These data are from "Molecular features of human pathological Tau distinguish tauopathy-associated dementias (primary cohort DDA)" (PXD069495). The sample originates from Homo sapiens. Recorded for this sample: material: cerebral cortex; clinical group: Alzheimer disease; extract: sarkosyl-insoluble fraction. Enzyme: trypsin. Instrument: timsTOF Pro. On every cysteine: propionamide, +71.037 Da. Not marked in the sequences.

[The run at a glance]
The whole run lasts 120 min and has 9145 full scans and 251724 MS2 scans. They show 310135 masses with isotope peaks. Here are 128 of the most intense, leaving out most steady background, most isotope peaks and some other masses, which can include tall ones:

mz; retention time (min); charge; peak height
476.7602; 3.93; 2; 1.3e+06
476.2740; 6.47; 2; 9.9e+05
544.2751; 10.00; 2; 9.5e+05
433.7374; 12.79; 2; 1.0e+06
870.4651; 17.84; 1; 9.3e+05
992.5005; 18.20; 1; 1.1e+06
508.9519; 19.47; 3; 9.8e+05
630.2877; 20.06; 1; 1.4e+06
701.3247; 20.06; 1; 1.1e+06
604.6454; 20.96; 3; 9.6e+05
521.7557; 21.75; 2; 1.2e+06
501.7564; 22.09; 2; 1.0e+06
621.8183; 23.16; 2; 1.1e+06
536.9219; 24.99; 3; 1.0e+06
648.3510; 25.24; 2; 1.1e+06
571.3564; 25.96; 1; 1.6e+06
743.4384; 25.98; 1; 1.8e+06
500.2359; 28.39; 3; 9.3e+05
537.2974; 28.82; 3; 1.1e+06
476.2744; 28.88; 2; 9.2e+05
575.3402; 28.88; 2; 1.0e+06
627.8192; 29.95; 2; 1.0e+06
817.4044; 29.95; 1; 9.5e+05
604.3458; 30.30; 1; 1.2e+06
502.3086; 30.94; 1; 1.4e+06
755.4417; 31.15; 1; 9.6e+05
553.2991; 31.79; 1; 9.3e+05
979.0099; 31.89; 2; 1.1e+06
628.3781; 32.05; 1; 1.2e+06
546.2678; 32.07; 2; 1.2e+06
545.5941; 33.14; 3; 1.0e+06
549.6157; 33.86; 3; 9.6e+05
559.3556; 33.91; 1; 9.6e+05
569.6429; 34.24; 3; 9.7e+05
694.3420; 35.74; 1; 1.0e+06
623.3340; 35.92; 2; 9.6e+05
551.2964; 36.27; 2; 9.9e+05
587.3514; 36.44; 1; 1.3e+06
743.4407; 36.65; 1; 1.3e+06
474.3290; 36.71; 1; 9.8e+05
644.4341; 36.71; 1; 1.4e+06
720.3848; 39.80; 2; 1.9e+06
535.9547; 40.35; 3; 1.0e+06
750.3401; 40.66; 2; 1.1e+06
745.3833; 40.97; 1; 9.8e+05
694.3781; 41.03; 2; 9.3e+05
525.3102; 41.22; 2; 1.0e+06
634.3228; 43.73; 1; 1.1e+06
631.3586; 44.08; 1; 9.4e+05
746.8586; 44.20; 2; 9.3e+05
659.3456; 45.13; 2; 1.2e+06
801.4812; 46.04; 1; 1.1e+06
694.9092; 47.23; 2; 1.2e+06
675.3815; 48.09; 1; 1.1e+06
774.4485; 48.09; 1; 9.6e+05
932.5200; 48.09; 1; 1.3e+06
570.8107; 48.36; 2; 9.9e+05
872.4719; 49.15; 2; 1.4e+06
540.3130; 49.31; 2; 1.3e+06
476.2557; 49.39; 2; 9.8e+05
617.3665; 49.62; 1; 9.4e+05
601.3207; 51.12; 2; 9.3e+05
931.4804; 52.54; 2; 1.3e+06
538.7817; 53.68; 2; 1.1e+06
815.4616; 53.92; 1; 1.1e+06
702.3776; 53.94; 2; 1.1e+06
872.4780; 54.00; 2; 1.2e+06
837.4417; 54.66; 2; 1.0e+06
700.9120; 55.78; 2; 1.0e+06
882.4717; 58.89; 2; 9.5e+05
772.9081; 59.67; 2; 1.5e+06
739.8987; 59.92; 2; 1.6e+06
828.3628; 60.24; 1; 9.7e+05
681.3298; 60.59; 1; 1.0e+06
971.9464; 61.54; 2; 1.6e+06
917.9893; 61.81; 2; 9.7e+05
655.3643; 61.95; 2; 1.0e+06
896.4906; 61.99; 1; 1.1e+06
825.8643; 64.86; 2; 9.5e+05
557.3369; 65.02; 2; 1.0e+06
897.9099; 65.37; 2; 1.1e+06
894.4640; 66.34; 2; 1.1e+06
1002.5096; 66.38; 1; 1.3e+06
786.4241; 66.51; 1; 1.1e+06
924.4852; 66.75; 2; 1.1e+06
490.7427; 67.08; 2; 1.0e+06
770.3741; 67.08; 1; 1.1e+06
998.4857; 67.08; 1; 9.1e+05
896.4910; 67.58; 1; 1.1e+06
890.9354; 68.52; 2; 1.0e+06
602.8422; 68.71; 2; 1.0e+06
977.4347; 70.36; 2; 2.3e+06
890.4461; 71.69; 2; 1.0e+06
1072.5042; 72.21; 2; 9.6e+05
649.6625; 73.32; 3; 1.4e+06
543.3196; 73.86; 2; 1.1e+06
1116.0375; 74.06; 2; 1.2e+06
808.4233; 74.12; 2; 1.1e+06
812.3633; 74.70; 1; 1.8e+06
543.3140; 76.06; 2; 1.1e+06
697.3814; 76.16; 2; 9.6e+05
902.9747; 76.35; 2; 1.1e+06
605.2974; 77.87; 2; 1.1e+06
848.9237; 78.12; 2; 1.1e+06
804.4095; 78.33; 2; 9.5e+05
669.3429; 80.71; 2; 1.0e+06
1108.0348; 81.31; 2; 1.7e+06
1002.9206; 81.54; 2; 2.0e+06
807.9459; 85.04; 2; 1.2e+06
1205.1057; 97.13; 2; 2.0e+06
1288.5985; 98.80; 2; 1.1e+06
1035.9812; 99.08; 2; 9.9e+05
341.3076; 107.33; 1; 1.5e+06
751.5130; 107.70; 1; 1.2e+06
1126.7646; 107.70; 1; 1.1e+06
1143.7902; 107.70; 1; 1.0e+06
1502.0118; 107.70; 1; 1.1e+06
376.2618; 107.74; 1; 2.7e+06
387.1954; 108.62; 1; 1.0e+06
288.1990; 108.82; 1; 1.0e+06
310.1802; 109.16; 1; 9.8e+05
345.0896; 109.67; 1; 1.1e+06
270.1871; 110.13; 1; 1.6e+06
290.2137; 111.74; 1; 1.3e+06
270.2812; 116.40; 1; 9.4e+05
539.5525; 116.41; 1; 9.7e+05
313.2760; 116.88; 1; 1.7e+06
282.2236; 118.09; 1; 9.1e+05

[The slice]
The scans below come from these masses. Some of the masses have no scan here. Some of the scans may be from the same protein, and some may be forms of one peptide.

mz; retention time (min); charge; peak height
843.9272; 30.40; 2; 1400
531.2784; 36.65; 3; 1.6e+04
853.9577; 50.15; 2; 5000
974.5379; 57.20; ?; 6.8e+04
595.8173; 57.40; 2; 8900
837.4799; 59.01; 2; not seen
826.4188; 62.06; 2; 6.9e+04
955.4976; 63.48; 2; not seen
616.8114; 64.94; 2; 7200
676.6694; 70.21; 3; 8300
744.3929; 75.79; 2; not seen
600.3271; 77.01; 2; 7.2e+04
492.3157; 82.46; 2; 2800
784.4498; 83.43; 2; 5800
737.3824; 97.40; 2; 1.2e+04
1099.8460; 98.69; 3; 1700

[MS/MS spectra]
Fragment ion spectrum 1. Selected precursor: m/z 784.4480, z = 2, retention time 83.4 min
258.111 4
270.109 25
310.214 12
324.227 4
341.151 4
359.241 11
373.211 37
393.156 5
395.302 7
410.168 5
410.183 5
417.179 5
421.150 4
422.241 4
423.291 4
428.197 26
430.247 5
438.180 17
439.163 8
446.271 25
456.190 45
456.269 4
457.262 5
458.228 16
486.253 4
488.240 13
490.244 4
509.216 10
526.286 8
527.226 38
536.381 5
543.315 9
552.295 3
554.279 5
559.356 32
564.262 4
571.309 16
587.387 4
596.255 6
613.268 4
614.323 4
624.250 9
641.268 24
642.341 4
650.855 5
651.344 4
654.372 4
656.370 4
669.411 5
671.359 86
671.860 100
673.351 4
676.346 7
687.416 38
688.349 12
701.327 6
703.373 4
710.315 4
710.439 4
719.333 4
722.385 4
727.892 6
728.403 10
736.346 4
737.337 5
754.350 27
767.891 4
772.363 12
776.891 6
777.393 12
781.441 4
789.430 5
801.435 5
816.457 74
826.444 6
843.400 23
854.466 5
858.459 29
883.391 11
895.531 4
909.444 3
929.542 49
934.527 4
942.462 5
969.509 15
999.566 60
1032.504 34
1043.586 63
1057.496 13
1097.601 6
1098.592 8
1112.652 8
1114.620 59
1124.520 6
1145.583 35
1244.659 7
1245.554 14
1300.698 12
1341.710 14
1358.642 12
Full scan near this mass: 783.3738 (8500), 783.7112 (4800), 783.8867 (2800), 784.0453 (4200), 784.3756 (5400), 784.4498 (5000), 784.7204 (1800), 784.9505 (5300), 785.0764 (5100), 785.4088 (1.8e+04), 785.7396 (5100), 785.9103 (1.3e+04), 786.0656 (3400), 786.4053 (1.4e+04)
Best hit: ILPVLCGLTVDPEK
Match confidence: confident
Next best: none found
Source protein: N-terminal kinase-like protein (SCYL1, Q96KG9)
Explained peaks:
310.214,internal LPV
324.227,b3
373.211,y3
395.302,a4
423.291,b4
488.240,y4
536.381,b5
614.323,y11-NH3²⁺
671.359,y12²⁺
671.860,y12²⁺ isotope
688.349,y6
710.439,b6
727.892,y13²⁺
801.435,y7
858.459,y8
1032.504,y9
1145.583,y10
1244.659,y11
1341.710,y12

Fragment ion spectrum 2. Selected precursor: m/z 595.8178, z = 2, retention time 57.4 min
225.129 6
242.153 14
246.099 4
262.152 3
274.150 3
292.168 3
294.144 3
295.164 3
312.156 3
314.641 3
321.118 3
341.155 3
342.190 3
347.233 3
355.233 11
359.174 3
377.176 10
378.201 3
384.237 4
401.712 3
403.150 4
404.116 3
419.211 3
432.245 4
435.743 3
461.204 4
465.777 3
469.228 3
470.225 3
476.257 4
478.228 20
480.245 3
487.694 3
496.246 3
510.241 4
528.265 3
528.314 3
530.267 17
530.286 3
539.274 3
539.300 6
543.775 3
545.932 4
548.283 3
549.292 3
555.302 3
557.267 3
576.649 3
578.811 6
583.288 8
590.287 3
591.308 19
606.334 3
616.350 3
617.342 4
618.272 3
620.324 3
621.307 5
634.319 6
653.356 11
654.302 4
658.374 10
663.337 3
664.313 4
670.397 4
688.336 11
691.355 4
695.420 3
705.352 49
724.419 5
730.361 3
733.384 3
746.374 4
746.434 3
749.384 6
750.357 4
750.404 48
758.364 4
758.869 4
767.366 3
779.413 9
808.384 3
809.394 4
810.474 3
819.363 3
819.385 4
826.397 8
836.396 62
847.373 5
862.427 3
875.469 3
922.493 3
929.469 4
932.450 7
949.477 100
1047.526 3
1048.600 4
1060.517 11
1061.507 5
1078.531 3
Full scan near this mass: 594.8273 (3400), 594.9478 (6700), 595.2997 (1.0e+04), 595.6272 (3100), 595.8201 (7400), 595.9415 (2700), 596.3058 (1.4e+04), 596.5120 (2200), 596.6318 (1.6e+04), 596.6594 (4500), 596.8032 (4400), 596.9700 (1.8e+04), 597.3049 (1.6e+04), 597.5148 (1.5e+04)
Best hit: LQLMNLTDSR
Match confidence: confident
Next best: none found
Source protein: Exportin-7 (XPO7, Q9UIA9)
Explained peaks:
242.153,b2
262.152,y2
355.233,b3
359.174,y3-H2O
377.176,y3
461.204,y4-NH3
478.228,y4
530.267,y9-H2O²⁺
539.274,y9²⁺
583.288,b5-NH3
591.308,y5
688.336,y6-NH3
705.352,y6
819.363,y7-NH3
836.396,y7
929.469,b8
932.450,y8-NH3
949.477,y8
1060.517,y9-NH3

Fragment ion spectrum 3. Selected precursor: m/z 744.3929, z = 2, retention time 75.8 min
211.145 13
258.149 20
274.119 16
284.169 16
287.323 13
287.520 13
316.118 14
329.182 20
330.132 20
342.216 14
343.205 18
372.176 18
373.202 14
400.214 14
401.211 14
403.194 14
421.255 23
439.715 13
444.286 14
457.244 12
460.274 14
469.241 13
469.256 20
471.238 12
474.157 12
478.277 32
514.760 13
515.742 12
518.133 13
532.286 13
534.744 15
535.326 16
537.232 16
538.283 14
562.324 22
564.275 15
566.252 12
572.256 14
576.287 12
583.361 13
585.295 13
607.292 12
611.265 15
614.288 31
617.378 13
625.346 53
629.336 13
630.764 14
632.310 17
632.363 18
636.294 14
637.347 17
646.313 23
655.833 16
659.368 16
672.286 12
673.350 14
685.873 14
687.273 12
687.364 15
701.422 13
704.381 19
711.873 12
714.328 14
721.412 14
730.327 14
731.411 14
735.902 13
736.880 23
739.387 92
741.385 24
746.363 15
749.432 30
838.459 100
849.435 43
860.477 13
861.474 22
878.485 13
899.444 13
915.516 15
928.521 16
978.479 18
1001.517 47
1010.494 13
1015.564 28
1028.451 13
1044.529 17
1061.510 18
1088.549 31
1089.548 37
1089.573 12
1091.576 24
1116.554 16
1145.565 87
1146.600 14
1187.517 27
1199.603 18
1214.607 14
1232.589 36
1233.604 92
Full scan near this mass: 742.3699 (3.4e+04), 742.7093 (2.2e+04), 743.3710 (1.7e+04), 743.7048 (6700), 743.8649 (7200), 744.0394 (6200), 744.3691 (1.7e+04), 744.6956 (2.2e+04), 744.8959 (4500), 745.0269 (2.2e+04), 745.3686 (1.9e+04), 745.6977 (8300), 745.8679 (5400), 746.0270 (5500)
Best hit: AALSGSYVNFGVFR
Match confidence: confident
Next best: none found
Source protein: Exportin-7 (XPO7, Q9UIA9)
Explained peaks:
329.182,internal ALSG
400.214,b5
421.255,y3
469.241,b6-H2O
478.277,y4
625.346,y5
632.310,b7-H2O
673.350,y12²⁺
739.387,y6
838.459,y7
1001.517,y8
1010.494,b10
1088.549,y9
1089.548,y9 isotope
1145.565,y10
1214.607,y11-H2O
1232.589,y11

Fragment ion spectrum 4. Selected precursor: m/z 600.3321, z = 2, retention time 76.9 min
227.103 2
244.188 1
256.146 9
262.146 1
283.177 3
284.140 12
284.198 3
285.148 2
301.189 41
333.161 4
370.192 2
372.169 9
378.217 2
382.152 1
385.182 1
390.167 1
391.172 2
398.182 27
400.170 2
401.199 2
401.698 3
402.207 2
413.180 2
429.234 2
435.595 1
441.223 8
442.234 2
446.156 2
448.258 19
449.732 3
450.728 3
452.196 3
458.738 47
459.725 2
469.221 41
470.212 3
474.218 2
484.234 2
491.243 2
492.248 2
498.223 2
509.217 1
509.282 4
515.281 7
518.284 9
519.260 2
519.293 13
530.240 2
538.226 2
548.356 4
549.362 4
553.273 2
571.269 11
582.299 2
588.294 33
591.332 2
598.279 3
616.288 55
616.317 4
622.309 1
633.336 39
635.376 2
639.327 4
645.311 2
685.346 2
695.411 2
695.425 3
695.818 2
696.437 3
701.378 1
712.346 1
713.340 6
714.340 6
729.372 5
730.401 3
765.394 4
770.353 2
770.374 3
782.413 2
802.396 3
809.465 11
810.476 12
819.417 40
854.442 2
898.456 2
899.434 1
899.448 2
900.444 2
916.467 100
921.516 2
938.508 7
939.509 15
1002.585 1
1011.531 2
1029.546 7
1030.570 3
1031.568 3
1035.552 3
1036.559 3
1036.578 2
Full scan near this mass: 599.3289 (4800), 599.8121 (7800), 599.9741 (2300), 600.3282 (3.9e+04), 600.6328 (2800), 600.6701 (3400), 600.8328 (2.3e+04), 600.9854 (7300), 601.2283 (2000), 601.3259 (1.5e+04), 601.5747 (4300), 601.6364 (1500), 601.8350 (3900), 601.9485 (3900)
Best hit: GIIPWNAFPGK
Match confidence: confident
Next best: none found
Source protein: Neuronal membrane glycoprotein M6-b (GPM6B, Q13491)
Explained peaks:
256.146,internal PW-CO
283.177,y3-H2O
284.140,internal PW
284.198,b3
301.189,y3
372.169,internal WNA
398.182,internal PWN
401.698,y7-NH3²⁺
448.258,y4
458.738,y8²⁺
469.221,internal PWNA
515.281,y9²⁺
519.293,y5
591.332,prec-H2O²⁺
616.288,internal PWNAF
616.317,y6-NH3
633.336,y6
713.340,internal PWNAFP
802.396,y7-NH3
819.417,y7
899.434,y8-NH3
916.467,y8
1029.546,y9
1035.552,b10-H2O
1036.559,b10-H2O isotope

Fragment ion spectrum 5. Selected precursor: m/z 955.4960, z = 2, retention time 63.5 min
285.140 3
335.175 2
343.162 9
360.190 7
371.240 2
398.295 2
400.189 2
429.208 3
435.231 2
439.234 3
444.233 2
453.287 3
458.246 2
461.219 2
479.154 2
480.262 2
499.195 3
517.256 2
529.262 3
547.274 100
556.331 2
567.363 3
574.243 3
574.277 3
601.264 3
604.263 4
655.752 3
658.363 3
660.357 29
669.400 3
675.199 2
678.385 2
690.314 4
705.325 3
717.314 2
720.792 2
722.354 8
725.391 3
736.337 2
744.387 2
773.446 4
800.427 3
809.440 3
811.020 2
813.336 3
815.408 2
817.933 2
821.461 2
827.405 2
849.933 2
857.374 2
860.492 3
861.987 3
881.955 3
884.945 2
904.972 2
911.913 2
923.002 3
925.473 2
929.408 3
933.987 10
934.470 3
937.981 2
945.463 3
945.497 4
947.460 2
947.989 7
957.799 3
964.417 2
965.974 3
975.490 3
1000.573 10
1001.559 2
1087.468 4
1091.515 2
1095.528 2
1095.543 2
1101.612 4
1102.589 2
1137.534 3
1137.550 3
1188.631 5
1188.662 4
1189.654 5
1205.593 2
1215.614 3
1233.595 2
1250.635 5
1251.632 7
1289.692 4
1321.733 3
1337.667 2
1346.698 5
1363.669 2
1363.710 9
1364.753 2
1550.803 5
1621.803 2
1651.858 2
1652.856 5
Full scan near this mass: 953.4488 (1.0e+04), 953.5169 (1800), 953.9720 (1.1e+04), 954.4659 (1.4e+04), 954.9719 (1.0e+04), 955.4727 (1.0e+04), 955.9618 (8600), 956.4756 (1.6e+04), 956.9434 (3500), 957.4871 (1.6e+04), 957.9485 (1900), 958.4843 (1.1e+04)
Best hit: TR(+0.98)TFNTSTGGLLLPSDTK
Match confidence: fairly confident
Next best: none found
Source protein: X-ray repair cross-complementing protein 6 (XRCC6, P12956)
Explained peaks:
343.162,b3-NH3
360.190,b3
529.262,y5-H2O
547.274,y5
604.263,b5-NH3
660.357,y6
705.325,b6-NH3
722.354,b6
773.446,y7
817.933,y16-NH3²⁺
904.972,y17²⁺
1000.573,y10
1101.612,y11
1137.550,b11
1188.662,y12
1233.595,b12-NH3
1250.635,b12
1251.632,b12 isotope
1289.692,y13
1346.698,b13-NH3
1363.710,b13
1550.803,y15
1651.858,y16

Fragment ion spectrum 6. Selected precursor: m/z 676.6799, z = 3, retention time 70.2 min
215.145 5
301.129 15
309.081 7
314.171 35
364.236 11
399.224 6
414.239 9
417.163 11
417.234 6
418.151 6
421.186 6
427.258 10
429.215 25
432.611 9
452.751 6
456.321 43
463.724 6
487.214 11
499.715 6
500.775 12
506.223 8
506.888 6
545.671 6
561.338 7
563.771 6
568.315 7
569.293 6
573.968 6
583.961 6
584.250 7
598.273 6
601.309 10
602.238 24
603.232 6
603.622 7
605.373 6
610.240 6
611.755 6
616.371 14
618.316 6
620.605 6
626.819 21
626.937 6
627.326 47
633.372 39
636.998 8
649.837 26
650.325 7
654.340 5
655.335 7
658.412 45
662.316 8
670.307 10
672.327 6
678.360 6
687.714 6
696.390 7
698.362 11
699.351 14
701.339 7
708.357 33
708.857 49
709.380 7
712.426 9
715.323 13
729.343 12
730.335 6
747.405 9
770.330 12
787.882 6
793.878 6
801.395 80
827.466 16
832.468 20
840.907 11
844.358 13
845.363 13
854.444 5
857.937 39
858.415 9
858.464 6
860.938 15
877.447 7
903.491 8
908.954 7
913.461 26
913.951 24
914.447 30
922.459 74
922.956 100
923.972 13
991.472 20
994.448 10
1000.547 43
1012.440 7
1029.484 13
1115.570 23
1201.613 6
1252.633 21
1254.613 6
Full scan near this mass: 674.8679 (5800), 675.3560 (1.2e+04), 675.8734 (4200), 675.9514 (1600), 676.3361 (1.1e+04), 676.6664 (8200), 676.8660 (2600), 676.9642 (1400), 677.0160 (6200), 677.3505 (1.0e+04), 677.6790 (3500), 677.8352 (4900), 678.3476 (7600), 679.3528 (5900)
Best hit: AIELWYHDPACTTPVLK
Match confidence: confident
Next best: none found
Source protein: Exportin-7 (XPO7, Q9UIA9)
Explained peaks:
314.171,b3
399.224,internal TTPV
421.186,internal HDPA
427.258,b4
429.215,internal ELW
456.321,y4
500.775,y9²⁺
602.238,internal WYHD
618.316,y11-NH3²⁺
626.819,y11²⁺
658.412,y6
699.351,y12-H2O²⁺
708.357,y12²⁺
708.857,y12²⁺ isotope
801.395,y13²⁺
832.468,y7
857.937,y14²⁺
903.491,y8
913.461,b7
913.951,y15-NH3²⁺
914.447,y15-NH3²⁺ isotope
922.459,y15²⁺
922.956,y15²⁺ isotope
1000.547,y9
1115.570,y10
1252.633,y11

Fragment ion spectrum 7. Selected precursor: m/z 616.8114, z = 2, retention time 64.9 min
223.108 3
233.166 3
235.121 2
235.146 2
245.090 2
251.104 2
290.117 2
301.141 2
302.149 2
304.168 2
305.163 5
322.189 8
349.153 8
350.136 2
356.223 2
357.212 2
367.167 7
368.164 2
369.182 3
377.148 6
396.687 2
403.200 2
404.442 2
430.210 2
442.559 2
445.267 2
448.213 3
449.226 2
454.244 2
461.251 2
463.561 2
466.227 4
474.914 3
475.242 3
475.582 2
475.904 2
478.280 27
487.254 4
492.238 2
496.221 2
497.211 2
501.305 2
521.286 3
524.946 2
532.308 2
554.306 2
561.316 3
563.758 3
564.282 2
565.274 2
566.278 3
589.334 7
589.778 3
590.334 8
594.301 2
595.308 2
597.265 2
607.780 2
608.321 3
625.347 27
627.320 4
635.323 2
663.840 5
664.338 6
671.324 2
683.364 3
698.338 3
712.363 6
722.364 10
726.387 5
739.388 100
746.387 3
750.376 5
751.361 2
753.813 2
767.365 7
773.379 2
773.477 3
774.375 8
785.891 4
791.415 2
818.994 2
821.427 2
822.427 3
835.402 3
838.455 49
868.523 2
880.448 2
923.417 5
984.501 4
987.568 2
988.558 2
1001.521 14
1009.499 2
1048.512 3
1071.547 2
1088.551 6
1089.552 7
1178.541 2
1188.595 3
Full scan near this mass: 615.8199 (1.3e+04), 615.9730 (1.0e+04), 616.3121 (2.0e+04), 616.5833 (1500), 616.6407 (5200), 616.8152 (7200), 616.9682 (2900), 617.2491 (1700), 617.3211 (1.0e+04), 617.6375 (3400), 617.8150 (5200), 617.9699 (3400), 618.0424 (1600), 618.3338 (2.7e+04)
Compared with scan 3, the neutral mass is about 255.16 Da lighter. Recurring here: scan 3's y4, y5, y6, y7, y8 and y9.
Best hit: SGSYVNFGVFR
Match confidence: confident
Next best: none found
Source protein: Exportin-7 (XPO7, Q9UIA9)
Explained peaks:
223.108,internal SY-CO
251.104,internal SY
304.168,internal FGV
305.163,y2-NH3
322.189,y2
377.148,b4-H2O
461.251,y4-NH3
478.280,y4
564.282,y10-H2O²⁺
608.321,y5-NH3
625.347,y5
722.364,y6-NH3
739.388,y6
821.427,y7-NH3
838.455,y7
984.501,y8-NH3
1001.521,y8
1088.551,y9
1089.552,y9 isotope

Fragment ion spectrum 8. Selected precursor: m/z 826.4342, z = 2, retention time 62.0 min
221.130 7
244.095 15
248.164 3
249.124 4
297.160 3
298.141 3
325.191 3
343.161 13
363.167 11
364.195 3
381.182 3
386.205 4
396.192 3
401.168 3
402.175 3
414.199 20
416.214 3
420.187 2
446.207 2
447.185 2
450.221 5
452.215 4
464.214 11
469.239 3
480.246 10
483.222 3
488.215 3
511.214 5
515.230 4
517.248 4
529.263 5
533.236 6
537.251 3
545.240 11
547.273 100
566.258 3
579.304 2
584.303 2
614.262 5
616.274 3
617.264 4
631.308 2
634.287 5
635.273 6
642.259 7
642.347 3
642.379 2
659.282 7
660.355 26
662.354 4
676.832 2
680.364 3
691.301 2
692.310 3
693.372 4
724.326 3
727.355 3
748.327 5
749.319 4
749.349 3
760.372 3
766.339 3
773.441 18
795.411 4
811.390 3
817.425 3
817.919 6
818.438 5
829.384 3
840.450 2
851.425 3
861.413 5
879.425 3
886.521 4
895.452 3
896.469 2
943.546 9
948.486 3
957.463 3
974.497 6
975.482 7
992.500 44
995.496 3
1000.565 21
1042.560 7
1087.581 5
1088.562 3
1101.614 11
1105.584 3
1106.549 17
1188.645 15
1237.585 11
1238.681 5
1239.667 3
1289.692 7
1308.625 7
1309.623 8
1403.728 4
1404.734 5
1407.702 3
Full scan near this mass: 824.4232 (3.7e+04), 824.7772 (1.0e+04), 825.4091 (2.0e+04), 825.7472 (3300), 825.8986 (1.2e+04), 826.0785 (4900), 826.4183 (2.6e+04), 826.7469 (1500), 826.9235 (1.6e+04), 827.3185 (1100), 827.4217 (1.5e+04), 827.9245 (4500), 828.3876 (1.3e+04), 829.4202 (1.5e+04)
Compared with scan 5, the neutral mass is about 258.12 Da lighter. Recurring here: scan 5's y5, y6, y7, y10, y11 and y12. Shifted by that mass: that scan's b11 to 879.425 (b9 here), b12 to 992.500 (b10 here), b13 to 1105.584 (b11 here).
Best hit: TFNTSTGGLLLPSDTK
Match confidence: confident
Next best: none found
Source protein: X-ray repair cross-complementing protein 6 (XRCC6, P12956)
Explained peaks:
221.130,a2
248.164,y2
249.124,b2
363.167,b3
401.168,internal PSDT
446.207,b4-H2O
447.185,b4-NH3
450.221,y4
464.214,b4
529.263,y5-H2O
533.236,b5-H2O
547.273,y5
634.287,b6-H2O
635.273,b6-NH3
642.347,y6-H2O
660.355,y6
691.301,b7-H2O
693.372,y14-H2O²⁺
748.327,b8-H2O
749.319,b8-NH3
766.339,b8
773.441,y7
817.425,prec-H2O²⁺
817.919,prec-NH3²⁺
851.425,a9
861.413,b9-H2O
879.425,b9
886.521,y8
943.546,y9
974.497,b10-H2O
975.482,b10-NH3
992.500,b10
1000.565,y10
1087.581,b11-H2O
1088.562,b11-NH3
1101.614,y11
1105.584,b11
1188.645,y12
1289.692,b13
1403.728,y14
1404.734,y14 isotope

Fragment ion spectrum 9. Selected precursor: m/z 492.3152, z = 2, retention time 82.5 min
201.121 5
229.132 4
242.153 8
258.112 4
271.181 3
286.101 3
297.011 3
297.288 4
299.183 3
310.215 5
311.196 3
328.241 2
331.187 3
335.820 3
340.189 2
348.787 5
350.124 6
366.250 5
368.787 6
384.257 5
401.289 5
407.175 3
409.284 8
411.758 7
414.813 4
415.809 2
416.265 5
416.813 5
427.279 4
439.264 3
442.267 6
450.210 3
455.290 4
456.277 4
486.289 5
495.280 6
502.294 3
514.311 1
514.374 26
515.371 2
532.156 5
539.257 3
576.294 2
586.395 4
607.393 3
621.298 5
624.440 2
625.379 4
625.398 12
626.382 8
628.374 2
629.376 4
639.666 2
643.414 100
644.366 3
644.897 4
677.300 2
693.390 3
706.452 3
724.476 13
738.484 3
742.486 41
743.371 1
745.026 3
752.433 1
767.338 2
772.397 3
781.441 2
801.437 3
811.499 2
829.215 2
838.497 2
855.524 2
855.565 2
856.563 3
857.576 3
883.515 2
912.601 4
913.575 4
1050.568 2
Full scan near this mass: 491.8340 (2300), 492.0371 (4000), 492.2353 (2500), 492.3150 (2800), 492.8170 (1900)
Best hit: AGLVELLLR
Match confidence: confident
Next best: none found
Source protein: Beta-2-syntrophin (SNTB2, Q13425)
Explained peaks:
242.153,b3
271.181,y2-NH3
384.257,y3-NH3
401.289,y3
455.290,internal LVEL
514.374,y4
625.398,y5-H2O
626.382,y5-NH3
643.414,y5
724.476,y6-H2O
742.486,y6
855.565,y7
912.601,y8

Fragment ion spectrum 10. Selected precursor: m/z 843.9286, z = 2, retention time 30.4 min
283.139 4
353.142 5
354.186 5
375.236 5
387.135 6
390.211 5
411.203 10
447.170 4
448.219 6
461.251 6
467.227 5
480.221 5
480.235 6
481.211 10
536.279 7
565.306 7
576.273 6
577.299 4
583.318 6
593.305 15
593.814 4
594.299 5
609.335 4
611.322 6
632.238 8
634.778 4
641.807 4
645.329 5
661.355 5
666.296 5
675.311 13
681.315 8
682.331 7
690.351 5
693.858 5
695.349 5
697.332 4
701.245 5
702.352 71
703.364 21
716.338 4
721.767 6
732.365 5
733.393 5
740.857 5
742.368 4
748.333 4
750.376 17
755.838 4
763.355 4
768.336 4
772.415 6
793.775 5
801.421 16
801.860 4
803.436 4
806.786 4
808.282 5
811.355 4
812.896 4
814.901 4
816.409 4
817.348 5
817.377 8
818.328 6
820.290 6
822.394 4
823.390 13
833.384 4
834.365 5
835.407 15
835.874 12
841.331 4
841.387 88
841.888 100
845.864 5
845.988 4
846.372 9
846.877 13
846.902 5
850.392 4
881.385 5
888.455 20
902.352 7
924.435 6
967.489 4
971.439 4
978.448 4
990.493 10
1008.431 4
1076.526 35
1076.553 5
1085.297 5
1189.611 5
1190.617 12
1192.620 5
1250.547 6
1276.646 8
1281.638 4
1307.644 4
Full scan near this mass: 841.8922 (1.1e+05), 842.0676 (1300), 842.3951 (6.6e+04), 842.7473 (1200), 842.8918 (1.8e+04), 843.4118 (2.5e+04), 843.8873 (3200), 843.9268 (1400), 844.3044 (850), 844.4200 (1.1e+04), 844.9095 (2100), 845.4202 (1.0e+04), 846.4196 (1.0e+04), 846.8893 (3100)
Best hit: GPQQSISTSVGPSASQR
Match confidence: confident
Next best: none found
Source protein: Ras-related protein Rab-2B (RAB2B, Q8WUD1)
Explained peaks:
283.139,b3
390.211,y3
411.203,b4
461.251,y4
480.221,b5-H2O
481.211,b5-NH3
583.318,a6
593.305,b6-H2O
594.299,b6-NH3
611.322,b6
645.329,y6
681.315,b7-NH3
693.858,y14-H2O²⁺
702.352,y7
801.421,y8
835.407,prec-NH3²⁺
888.455,y9
967.489,b10-H2O
1076.526,y11
1189.611,y12
1276.646,y13

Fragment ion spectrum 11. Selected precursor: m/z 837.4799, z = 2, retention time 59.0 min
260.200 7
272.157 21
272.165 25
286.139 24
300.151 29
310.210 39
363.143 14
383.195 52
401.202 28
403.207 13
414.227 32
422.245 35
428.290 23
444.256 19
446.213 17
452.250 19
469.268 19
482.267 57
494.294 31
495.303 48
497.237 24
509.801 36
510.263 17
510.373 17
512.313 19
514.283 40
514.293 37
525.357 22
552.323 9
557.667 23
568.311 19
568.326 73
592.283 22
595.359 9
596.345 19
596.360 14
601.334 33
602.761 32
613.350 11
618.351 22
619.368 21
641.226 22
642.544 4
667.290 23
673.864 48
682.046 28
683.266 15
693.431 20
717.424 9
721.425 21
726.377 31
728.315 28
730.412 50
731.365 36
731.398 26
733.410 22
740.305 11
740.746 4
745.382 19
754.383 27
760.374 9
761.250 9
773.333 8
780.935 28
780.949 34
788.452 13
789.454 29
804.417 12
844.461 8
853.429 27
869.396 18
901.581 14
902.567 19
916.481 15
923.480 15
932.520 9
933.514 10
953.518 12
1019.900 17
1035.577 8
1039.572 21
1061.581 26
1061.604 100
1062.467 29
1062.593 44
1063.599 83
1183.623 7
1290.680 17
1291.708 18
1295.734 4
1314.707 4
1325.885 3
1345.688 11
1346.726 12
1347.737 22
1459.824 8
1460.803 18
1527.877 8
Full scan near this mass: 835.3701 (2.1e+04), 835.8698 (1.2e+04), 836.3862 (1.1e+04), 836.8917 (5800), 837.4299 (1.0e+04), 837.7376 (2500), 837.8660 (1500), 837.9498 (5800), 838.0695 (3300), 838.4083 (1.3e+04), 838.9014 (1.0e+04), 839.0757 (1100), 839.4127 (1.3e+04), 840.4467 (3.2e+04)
Best hit: LTLGEVPKDQVYALK
Match confidence: confident
Next best: none found
Source protein: Exportin-7 (XPO7, Q9UIA9)
Explained peaks:
260.200,y2
272.157,internal TLG
286.139,internal GEV
310.210,b3-H2O
401.202,internal TLGE
494.294,y4
514.283,b5
568.311,internal PKDQV
613.350,b6
673.864,y12²⁺
721.425,y6
730.412,y13²⁺
780.935,y14²⁺
953.518,b9
1061.604,y9
1063.599,b10-H2O
1346.726,y12
1459.824,y13

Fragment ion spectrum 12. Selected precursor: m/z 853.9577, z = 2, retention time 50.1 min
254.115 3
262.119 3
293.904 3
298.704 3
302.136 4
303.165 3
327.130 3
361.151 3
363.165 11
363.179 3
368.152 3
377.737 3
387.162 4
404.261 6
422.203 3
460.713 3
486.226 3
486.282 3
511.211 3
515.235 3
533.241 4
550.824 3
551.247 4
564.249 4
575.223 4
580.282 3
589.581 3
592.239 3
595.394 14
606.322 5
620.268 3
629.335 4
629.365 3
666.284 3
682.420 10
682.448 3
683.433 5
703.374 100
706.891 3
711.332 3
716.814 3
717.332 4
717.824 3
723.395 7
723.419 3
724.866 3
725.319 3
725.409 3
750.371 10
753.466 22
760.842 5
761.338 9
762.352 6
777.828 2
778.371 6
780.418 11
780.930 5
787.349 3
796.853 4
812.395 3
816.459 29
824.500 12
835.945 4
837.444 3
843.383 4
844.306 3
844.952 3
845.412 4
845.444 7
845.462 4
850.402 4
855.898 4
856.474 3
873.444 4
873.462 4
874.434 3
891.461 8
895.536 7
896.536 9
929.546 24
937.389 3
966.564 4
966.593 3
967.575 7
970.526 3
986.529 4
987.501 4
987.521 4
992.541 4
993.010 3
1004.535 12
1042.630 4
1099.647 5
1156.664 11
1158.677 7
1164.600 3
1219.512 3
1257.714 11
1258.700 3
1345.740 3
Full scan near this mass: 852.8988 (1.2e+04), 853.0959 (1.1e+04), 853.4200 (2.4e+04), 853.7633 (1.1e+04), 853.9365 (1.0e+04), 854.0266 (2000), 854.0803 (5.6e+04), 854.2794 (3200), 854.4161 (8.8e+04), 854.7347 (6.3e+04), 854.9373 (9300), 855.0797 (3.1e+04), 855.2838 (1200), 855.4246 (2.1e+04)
Best hit: FNTSTGGLLLPSDTKR
Match confidence: confident
Next best: none found
Source protein: X-ray repair cross-complementing protein 6 (XRCC6, P12956)
Explained peaks:
262.119,b2
363.165,b3
404.261,y3
533.241,b5-H2O
551.247,b5
606.322,y5
629.365,y12²⁺
703.374,y6
723.395,y14²⁺
761.338,b8-NH3
778.371,b8
780.418,y15²⁺
816.459,y7
844.952,prec-H2O²⁺
845.444,prec-NH3²⁺
873.444,b9-H2O
874.434,b9-NH3
891.461,b9
929.546,y8
986.529,b10-H2O
987.521,b10-NH3
1004.535,b10
1042.630,y9
1099.647,y10
1156.664,y11
1257.714,y12

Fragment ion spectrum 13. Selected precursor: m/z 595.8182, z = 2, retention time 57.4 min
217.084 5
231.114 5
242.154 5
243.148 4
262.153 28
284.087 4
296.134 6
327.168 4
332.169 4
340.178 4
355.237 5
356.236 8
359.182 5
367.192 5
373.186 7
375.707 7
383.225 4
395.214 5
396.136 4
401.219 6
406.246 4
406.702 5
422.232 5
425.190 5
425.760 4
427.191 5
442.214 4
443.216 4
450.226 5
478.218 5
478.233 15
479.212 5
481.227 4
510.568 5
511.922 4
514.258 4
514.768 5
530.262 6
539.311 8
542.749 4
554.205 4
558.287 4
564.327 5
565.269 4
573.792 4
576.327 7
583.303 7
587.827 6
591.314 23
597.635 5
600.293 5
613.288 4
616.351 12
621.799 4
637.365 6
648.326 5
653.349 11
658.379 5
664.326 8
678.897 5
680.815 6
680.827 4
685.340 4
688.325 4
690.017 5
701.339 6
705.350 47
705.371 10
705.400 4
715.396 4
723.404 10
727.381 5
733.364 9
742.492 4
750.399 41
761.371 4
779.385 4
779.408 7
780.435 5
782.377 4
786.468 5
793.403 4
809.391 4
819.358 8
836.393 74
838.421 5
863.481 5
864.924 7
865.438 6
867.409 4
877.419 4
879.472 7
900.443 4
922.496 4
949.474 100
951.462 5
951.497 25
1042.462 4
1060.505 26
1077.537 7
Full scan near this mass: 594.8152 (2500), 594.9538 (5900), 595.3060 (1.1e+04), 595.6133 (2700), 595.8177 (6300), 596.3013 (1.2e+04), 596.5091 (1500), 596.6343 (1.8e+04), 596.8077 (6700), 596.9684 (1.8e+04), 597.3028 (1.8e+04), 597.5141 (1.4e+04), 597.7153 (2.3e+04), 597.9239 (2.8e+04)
Same precursor as scan 2 and at about the same time. The peaks in common include that scan's b2, b3, y2, y4, y5, y6, y7 and y8.
Best hit: LQLMNLTDSR
Match confidence: confident
Next best: none found
Source protein: Exportin-7 (XPO7, Q9UIA9)
Explained peaks:
242.154,b2
262.153,y2
355.237,b3
478.218,y4
530.262,y9-H2O²⁺
591.314,y5
688.325,y6-NH3
705.350,y6
819.358,y7-NH3
836.393,y7
949.474,y8
1060.505,y9-NH3
1077.537,y9

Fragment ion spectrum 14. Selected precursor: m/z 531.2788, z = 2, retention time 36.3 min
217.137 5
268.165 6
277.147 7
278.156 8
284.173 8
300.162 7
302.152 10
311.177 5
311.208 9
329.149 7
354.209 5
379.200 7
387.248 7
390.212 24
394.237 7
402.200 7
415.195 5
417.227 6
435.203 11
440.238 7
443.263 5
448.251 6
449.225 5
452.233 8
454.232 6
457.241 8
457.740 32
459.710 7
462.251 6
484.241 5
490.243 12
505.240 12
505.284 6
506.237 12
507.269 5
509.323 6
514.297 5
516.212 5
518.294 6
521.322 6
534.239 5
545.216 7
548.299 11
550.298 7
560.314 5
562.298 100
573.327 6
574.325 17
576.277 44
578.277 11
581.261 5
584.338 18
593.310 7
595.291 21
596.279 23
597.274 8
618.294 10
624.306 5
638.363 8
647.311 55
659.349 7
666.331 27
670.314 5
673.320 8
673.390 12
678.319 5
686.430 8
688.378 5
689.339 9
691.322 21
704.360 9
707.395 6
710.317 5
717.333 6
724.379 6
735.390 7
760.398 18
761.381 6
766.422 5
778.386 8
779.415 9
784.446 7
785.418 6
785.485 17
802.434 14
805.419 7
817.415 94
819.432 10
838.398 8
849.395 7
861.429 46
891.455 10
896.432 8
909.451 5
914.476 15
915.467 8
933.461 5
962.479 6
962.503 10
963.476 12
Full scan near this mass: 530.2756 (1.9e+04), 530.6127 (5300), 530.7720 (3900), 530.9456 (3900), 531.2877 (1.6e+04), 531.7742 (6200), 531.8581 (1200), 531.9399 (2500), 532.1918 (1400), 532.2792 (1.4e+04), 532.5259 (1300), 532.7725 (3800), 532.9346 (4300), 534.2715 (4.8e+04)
Best hit: FPGLAADQSR
Match confidence: confident
Next best: none found
Source protein: Beta-2-syntrophin (SNTB2, Q13425)
Explained peaks:
217.137,a2
268.165,internal PGL
302.152,b3
390.212,y3
449.225,y9-NH3²⁺
457.740,y9²⁺
505.240,y4
576.277,y5
647.311,y6
760.398,y7
817.415,y8
914.476,y9

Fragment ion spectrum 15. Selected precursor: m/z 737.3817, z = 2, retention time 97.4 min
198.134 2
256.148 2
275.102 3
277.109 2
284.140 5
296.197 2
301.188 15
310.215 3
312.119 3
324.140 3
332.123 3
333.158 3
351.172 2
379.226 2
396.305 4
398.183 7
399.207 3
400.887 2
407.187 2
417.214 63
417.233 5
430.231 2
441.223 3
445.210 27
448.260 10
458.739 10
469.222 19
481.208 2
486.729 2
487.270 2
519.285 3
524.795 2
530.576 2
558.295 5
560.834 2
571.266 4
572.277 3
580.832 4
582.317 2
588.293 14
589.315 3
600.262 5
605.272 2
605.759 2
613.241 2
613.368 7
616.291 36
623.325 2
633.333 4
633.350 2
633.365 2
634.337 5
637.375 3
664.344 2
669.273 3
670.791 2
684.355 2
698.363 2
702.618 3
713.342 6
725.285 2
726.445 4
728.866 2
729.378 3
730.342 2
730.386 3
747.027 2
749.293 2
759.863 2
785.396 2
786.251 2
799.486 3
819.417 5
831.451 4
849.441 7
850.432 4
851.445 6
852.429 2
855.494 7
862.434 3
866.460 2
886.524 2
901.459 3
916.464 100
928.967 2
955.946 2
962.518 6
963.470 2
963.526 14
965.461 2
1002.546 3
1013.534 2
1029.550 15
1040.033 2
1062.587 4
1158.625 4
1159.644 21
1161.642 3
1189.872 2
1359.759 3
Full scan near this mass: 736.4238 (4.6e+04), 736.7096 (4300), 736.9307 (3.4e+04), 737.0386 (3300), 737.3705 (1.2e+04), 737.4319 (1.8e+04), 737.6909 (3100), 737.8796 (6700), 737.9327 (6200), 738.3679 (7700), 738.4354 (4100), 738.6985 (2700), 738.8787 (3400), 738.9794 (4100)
Relative to scan 4, this peptide measures about 274.10 Da heavier. Shared peaks include scan 4's y3, y4, y5, y6, y7, y8, y8²⁺ and y9. Moved by the same mass: scan 4's b3 to 558.295 (b5 here).
Best hit: (-17.03)-QYGIIPWNAFPGK
Match confidence: confident
Next best: none found
Source protein: Neuronal membrane glycoprotein M6-b (GPM6B, Q13491)
Explained peaks:
275.102,b2
301.188,y3
332.123,b3
333.158,internal NAF
398.183,internal PWN
417.214,a4
445.210,b4
448.260,y4
458.739,y8²⁺
469.222,internal PWNA
519.285,y5
558.295,b5
616.291,internal PWNAF
633.333,y6
713.342,internal PWNAFP
728.866,prec-NH3²⁺
819.417,y7
916.464,y8
1029.550,y9

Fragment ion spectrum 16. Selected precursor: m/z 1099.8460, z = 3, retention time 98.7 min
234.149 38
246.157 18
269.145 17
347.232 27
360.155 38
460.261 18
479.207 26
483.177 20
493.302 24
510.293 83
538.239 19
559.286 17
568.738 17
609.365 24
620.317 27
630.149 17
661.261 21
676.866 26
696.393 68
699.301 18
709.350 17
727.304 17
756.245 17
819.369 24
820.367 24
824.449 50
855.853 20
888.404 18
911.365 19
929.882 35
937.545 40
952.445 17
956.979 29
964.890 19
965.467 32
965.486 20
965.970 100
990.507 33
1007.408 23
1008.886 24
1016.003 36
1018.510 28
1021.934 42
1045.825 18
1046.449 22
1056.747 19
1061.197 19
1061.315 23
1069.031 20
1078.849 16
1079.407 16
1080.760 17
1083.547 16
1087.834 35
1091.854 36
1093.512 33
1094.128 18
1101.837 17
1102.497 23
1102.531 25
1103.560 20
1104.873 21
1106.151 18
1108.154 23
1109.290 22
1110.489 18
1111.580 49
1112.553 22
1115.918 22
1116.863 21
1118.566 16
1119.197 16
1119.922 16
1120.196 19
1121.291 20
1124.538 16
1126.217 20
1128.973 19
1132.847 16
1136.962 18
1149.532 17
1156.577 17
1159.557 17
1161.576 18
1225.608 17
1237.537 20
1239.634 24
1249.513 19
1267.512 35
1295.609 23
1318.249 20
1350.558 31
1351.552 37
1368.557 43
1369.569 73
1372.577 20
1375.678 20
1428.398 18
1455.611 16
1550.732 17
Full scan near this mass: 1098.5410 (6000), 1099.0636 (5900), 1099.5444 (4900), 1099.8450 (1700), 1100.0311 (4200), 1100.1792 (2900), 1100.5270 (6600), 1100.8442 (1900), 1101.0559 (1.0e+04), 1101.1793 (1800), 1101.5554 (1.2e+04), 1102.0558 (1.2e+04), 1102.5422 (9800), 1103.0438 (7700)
Best hit: AMFESQSEDELTPFDMSIQCIQSVYISK
Match confidence: fairly confident
Next best: none found
Source protein: X-ray repair cross-complementing protein 6 (XRCC6, P12956)
Explained peaks:
234.149,y2
347.232,y3
360.155,internal PFD
460.261,y8-H2O²⁺
510.293,y4
609.365,y5
620.317,y10²⁺
676.866,y11²⁺
696.393,y6
824.449,y7
937.545,y8
956.979,y16-NH3²⁺
965.467,y16²⁺
1016.003,y17²⁺
1111.580,y9
1239.634,y10
1249.513,b11-H2O
1267.512,b11
1350.558,b12-H2O
1351.552,b12-NH3
1368.557,b12

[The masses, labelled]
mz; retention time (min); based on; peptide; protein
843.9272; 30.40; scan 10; GPQQSISTSVGPSASQR; RAB2B
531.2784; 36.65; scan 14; FPGLAADQSR; SNTB2
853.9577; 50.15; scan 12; FNTSTGGLLLPSDTKR; XRCC6
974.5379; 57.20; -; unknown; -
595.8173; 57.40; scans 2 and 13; LQLMNLTDSR; XPO7
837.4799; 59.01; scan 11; LTLGEVPKDQVYALK; XPO7
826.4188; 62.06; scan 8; TFNTSTGGLLLPSDTK; XRCC6
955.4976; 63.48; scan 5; TR(+0.98)TFNTSTGGLLLPSDTK; XRCC6
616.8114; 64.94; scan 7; SGSYVNFGVFR; XPO7
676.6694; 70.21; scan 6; AIELWYHDPACTTPVLK; XPO7
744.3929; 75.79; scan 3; AALSGSYVNFGVFR; XPO7
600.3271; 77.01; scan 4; GIIPWNAFPGK; GPM6B
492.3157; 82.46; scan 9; AGLVELLLR; SNTB2
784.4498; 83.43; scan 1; ILPVLCGLTVDPEK; SCYL1
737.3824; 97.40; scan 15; (-17.03)-QYGIIPWNAFPGK; GPM6B
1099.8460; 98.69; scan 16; AMFESQSEDELTPFDMSIQCIQSVYISK; XRCC6

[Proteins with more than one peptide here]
- Scans 2, 3, 6, 7, 11 and 13: 5 peptides of Exportin-7 (XPO7, Q9UIA9). These scans cover residues 528-537, 757-773, 814-828 and 841-854 of its 1087 residues.
- Scans 4 and 15: 2 peptides of Neuronal membrane glycoprotein M6-b (GPM6B, Q13491). These scans cover residues 191-203 of its 265 residues.
- Scans 5, 8, 12 and 16: 4 peptides of X-ray repair cross-complementing protein 6 (XRCC6, P12956). These scans cover residues 47-74 and 300-318 of its 609 residues.
- Scans 9 and 14: 2 peptides of Beta-2-syntrophin (SNTB2, Q13425). These scans cover residues 25-33 and 146-155 of its 540 residues.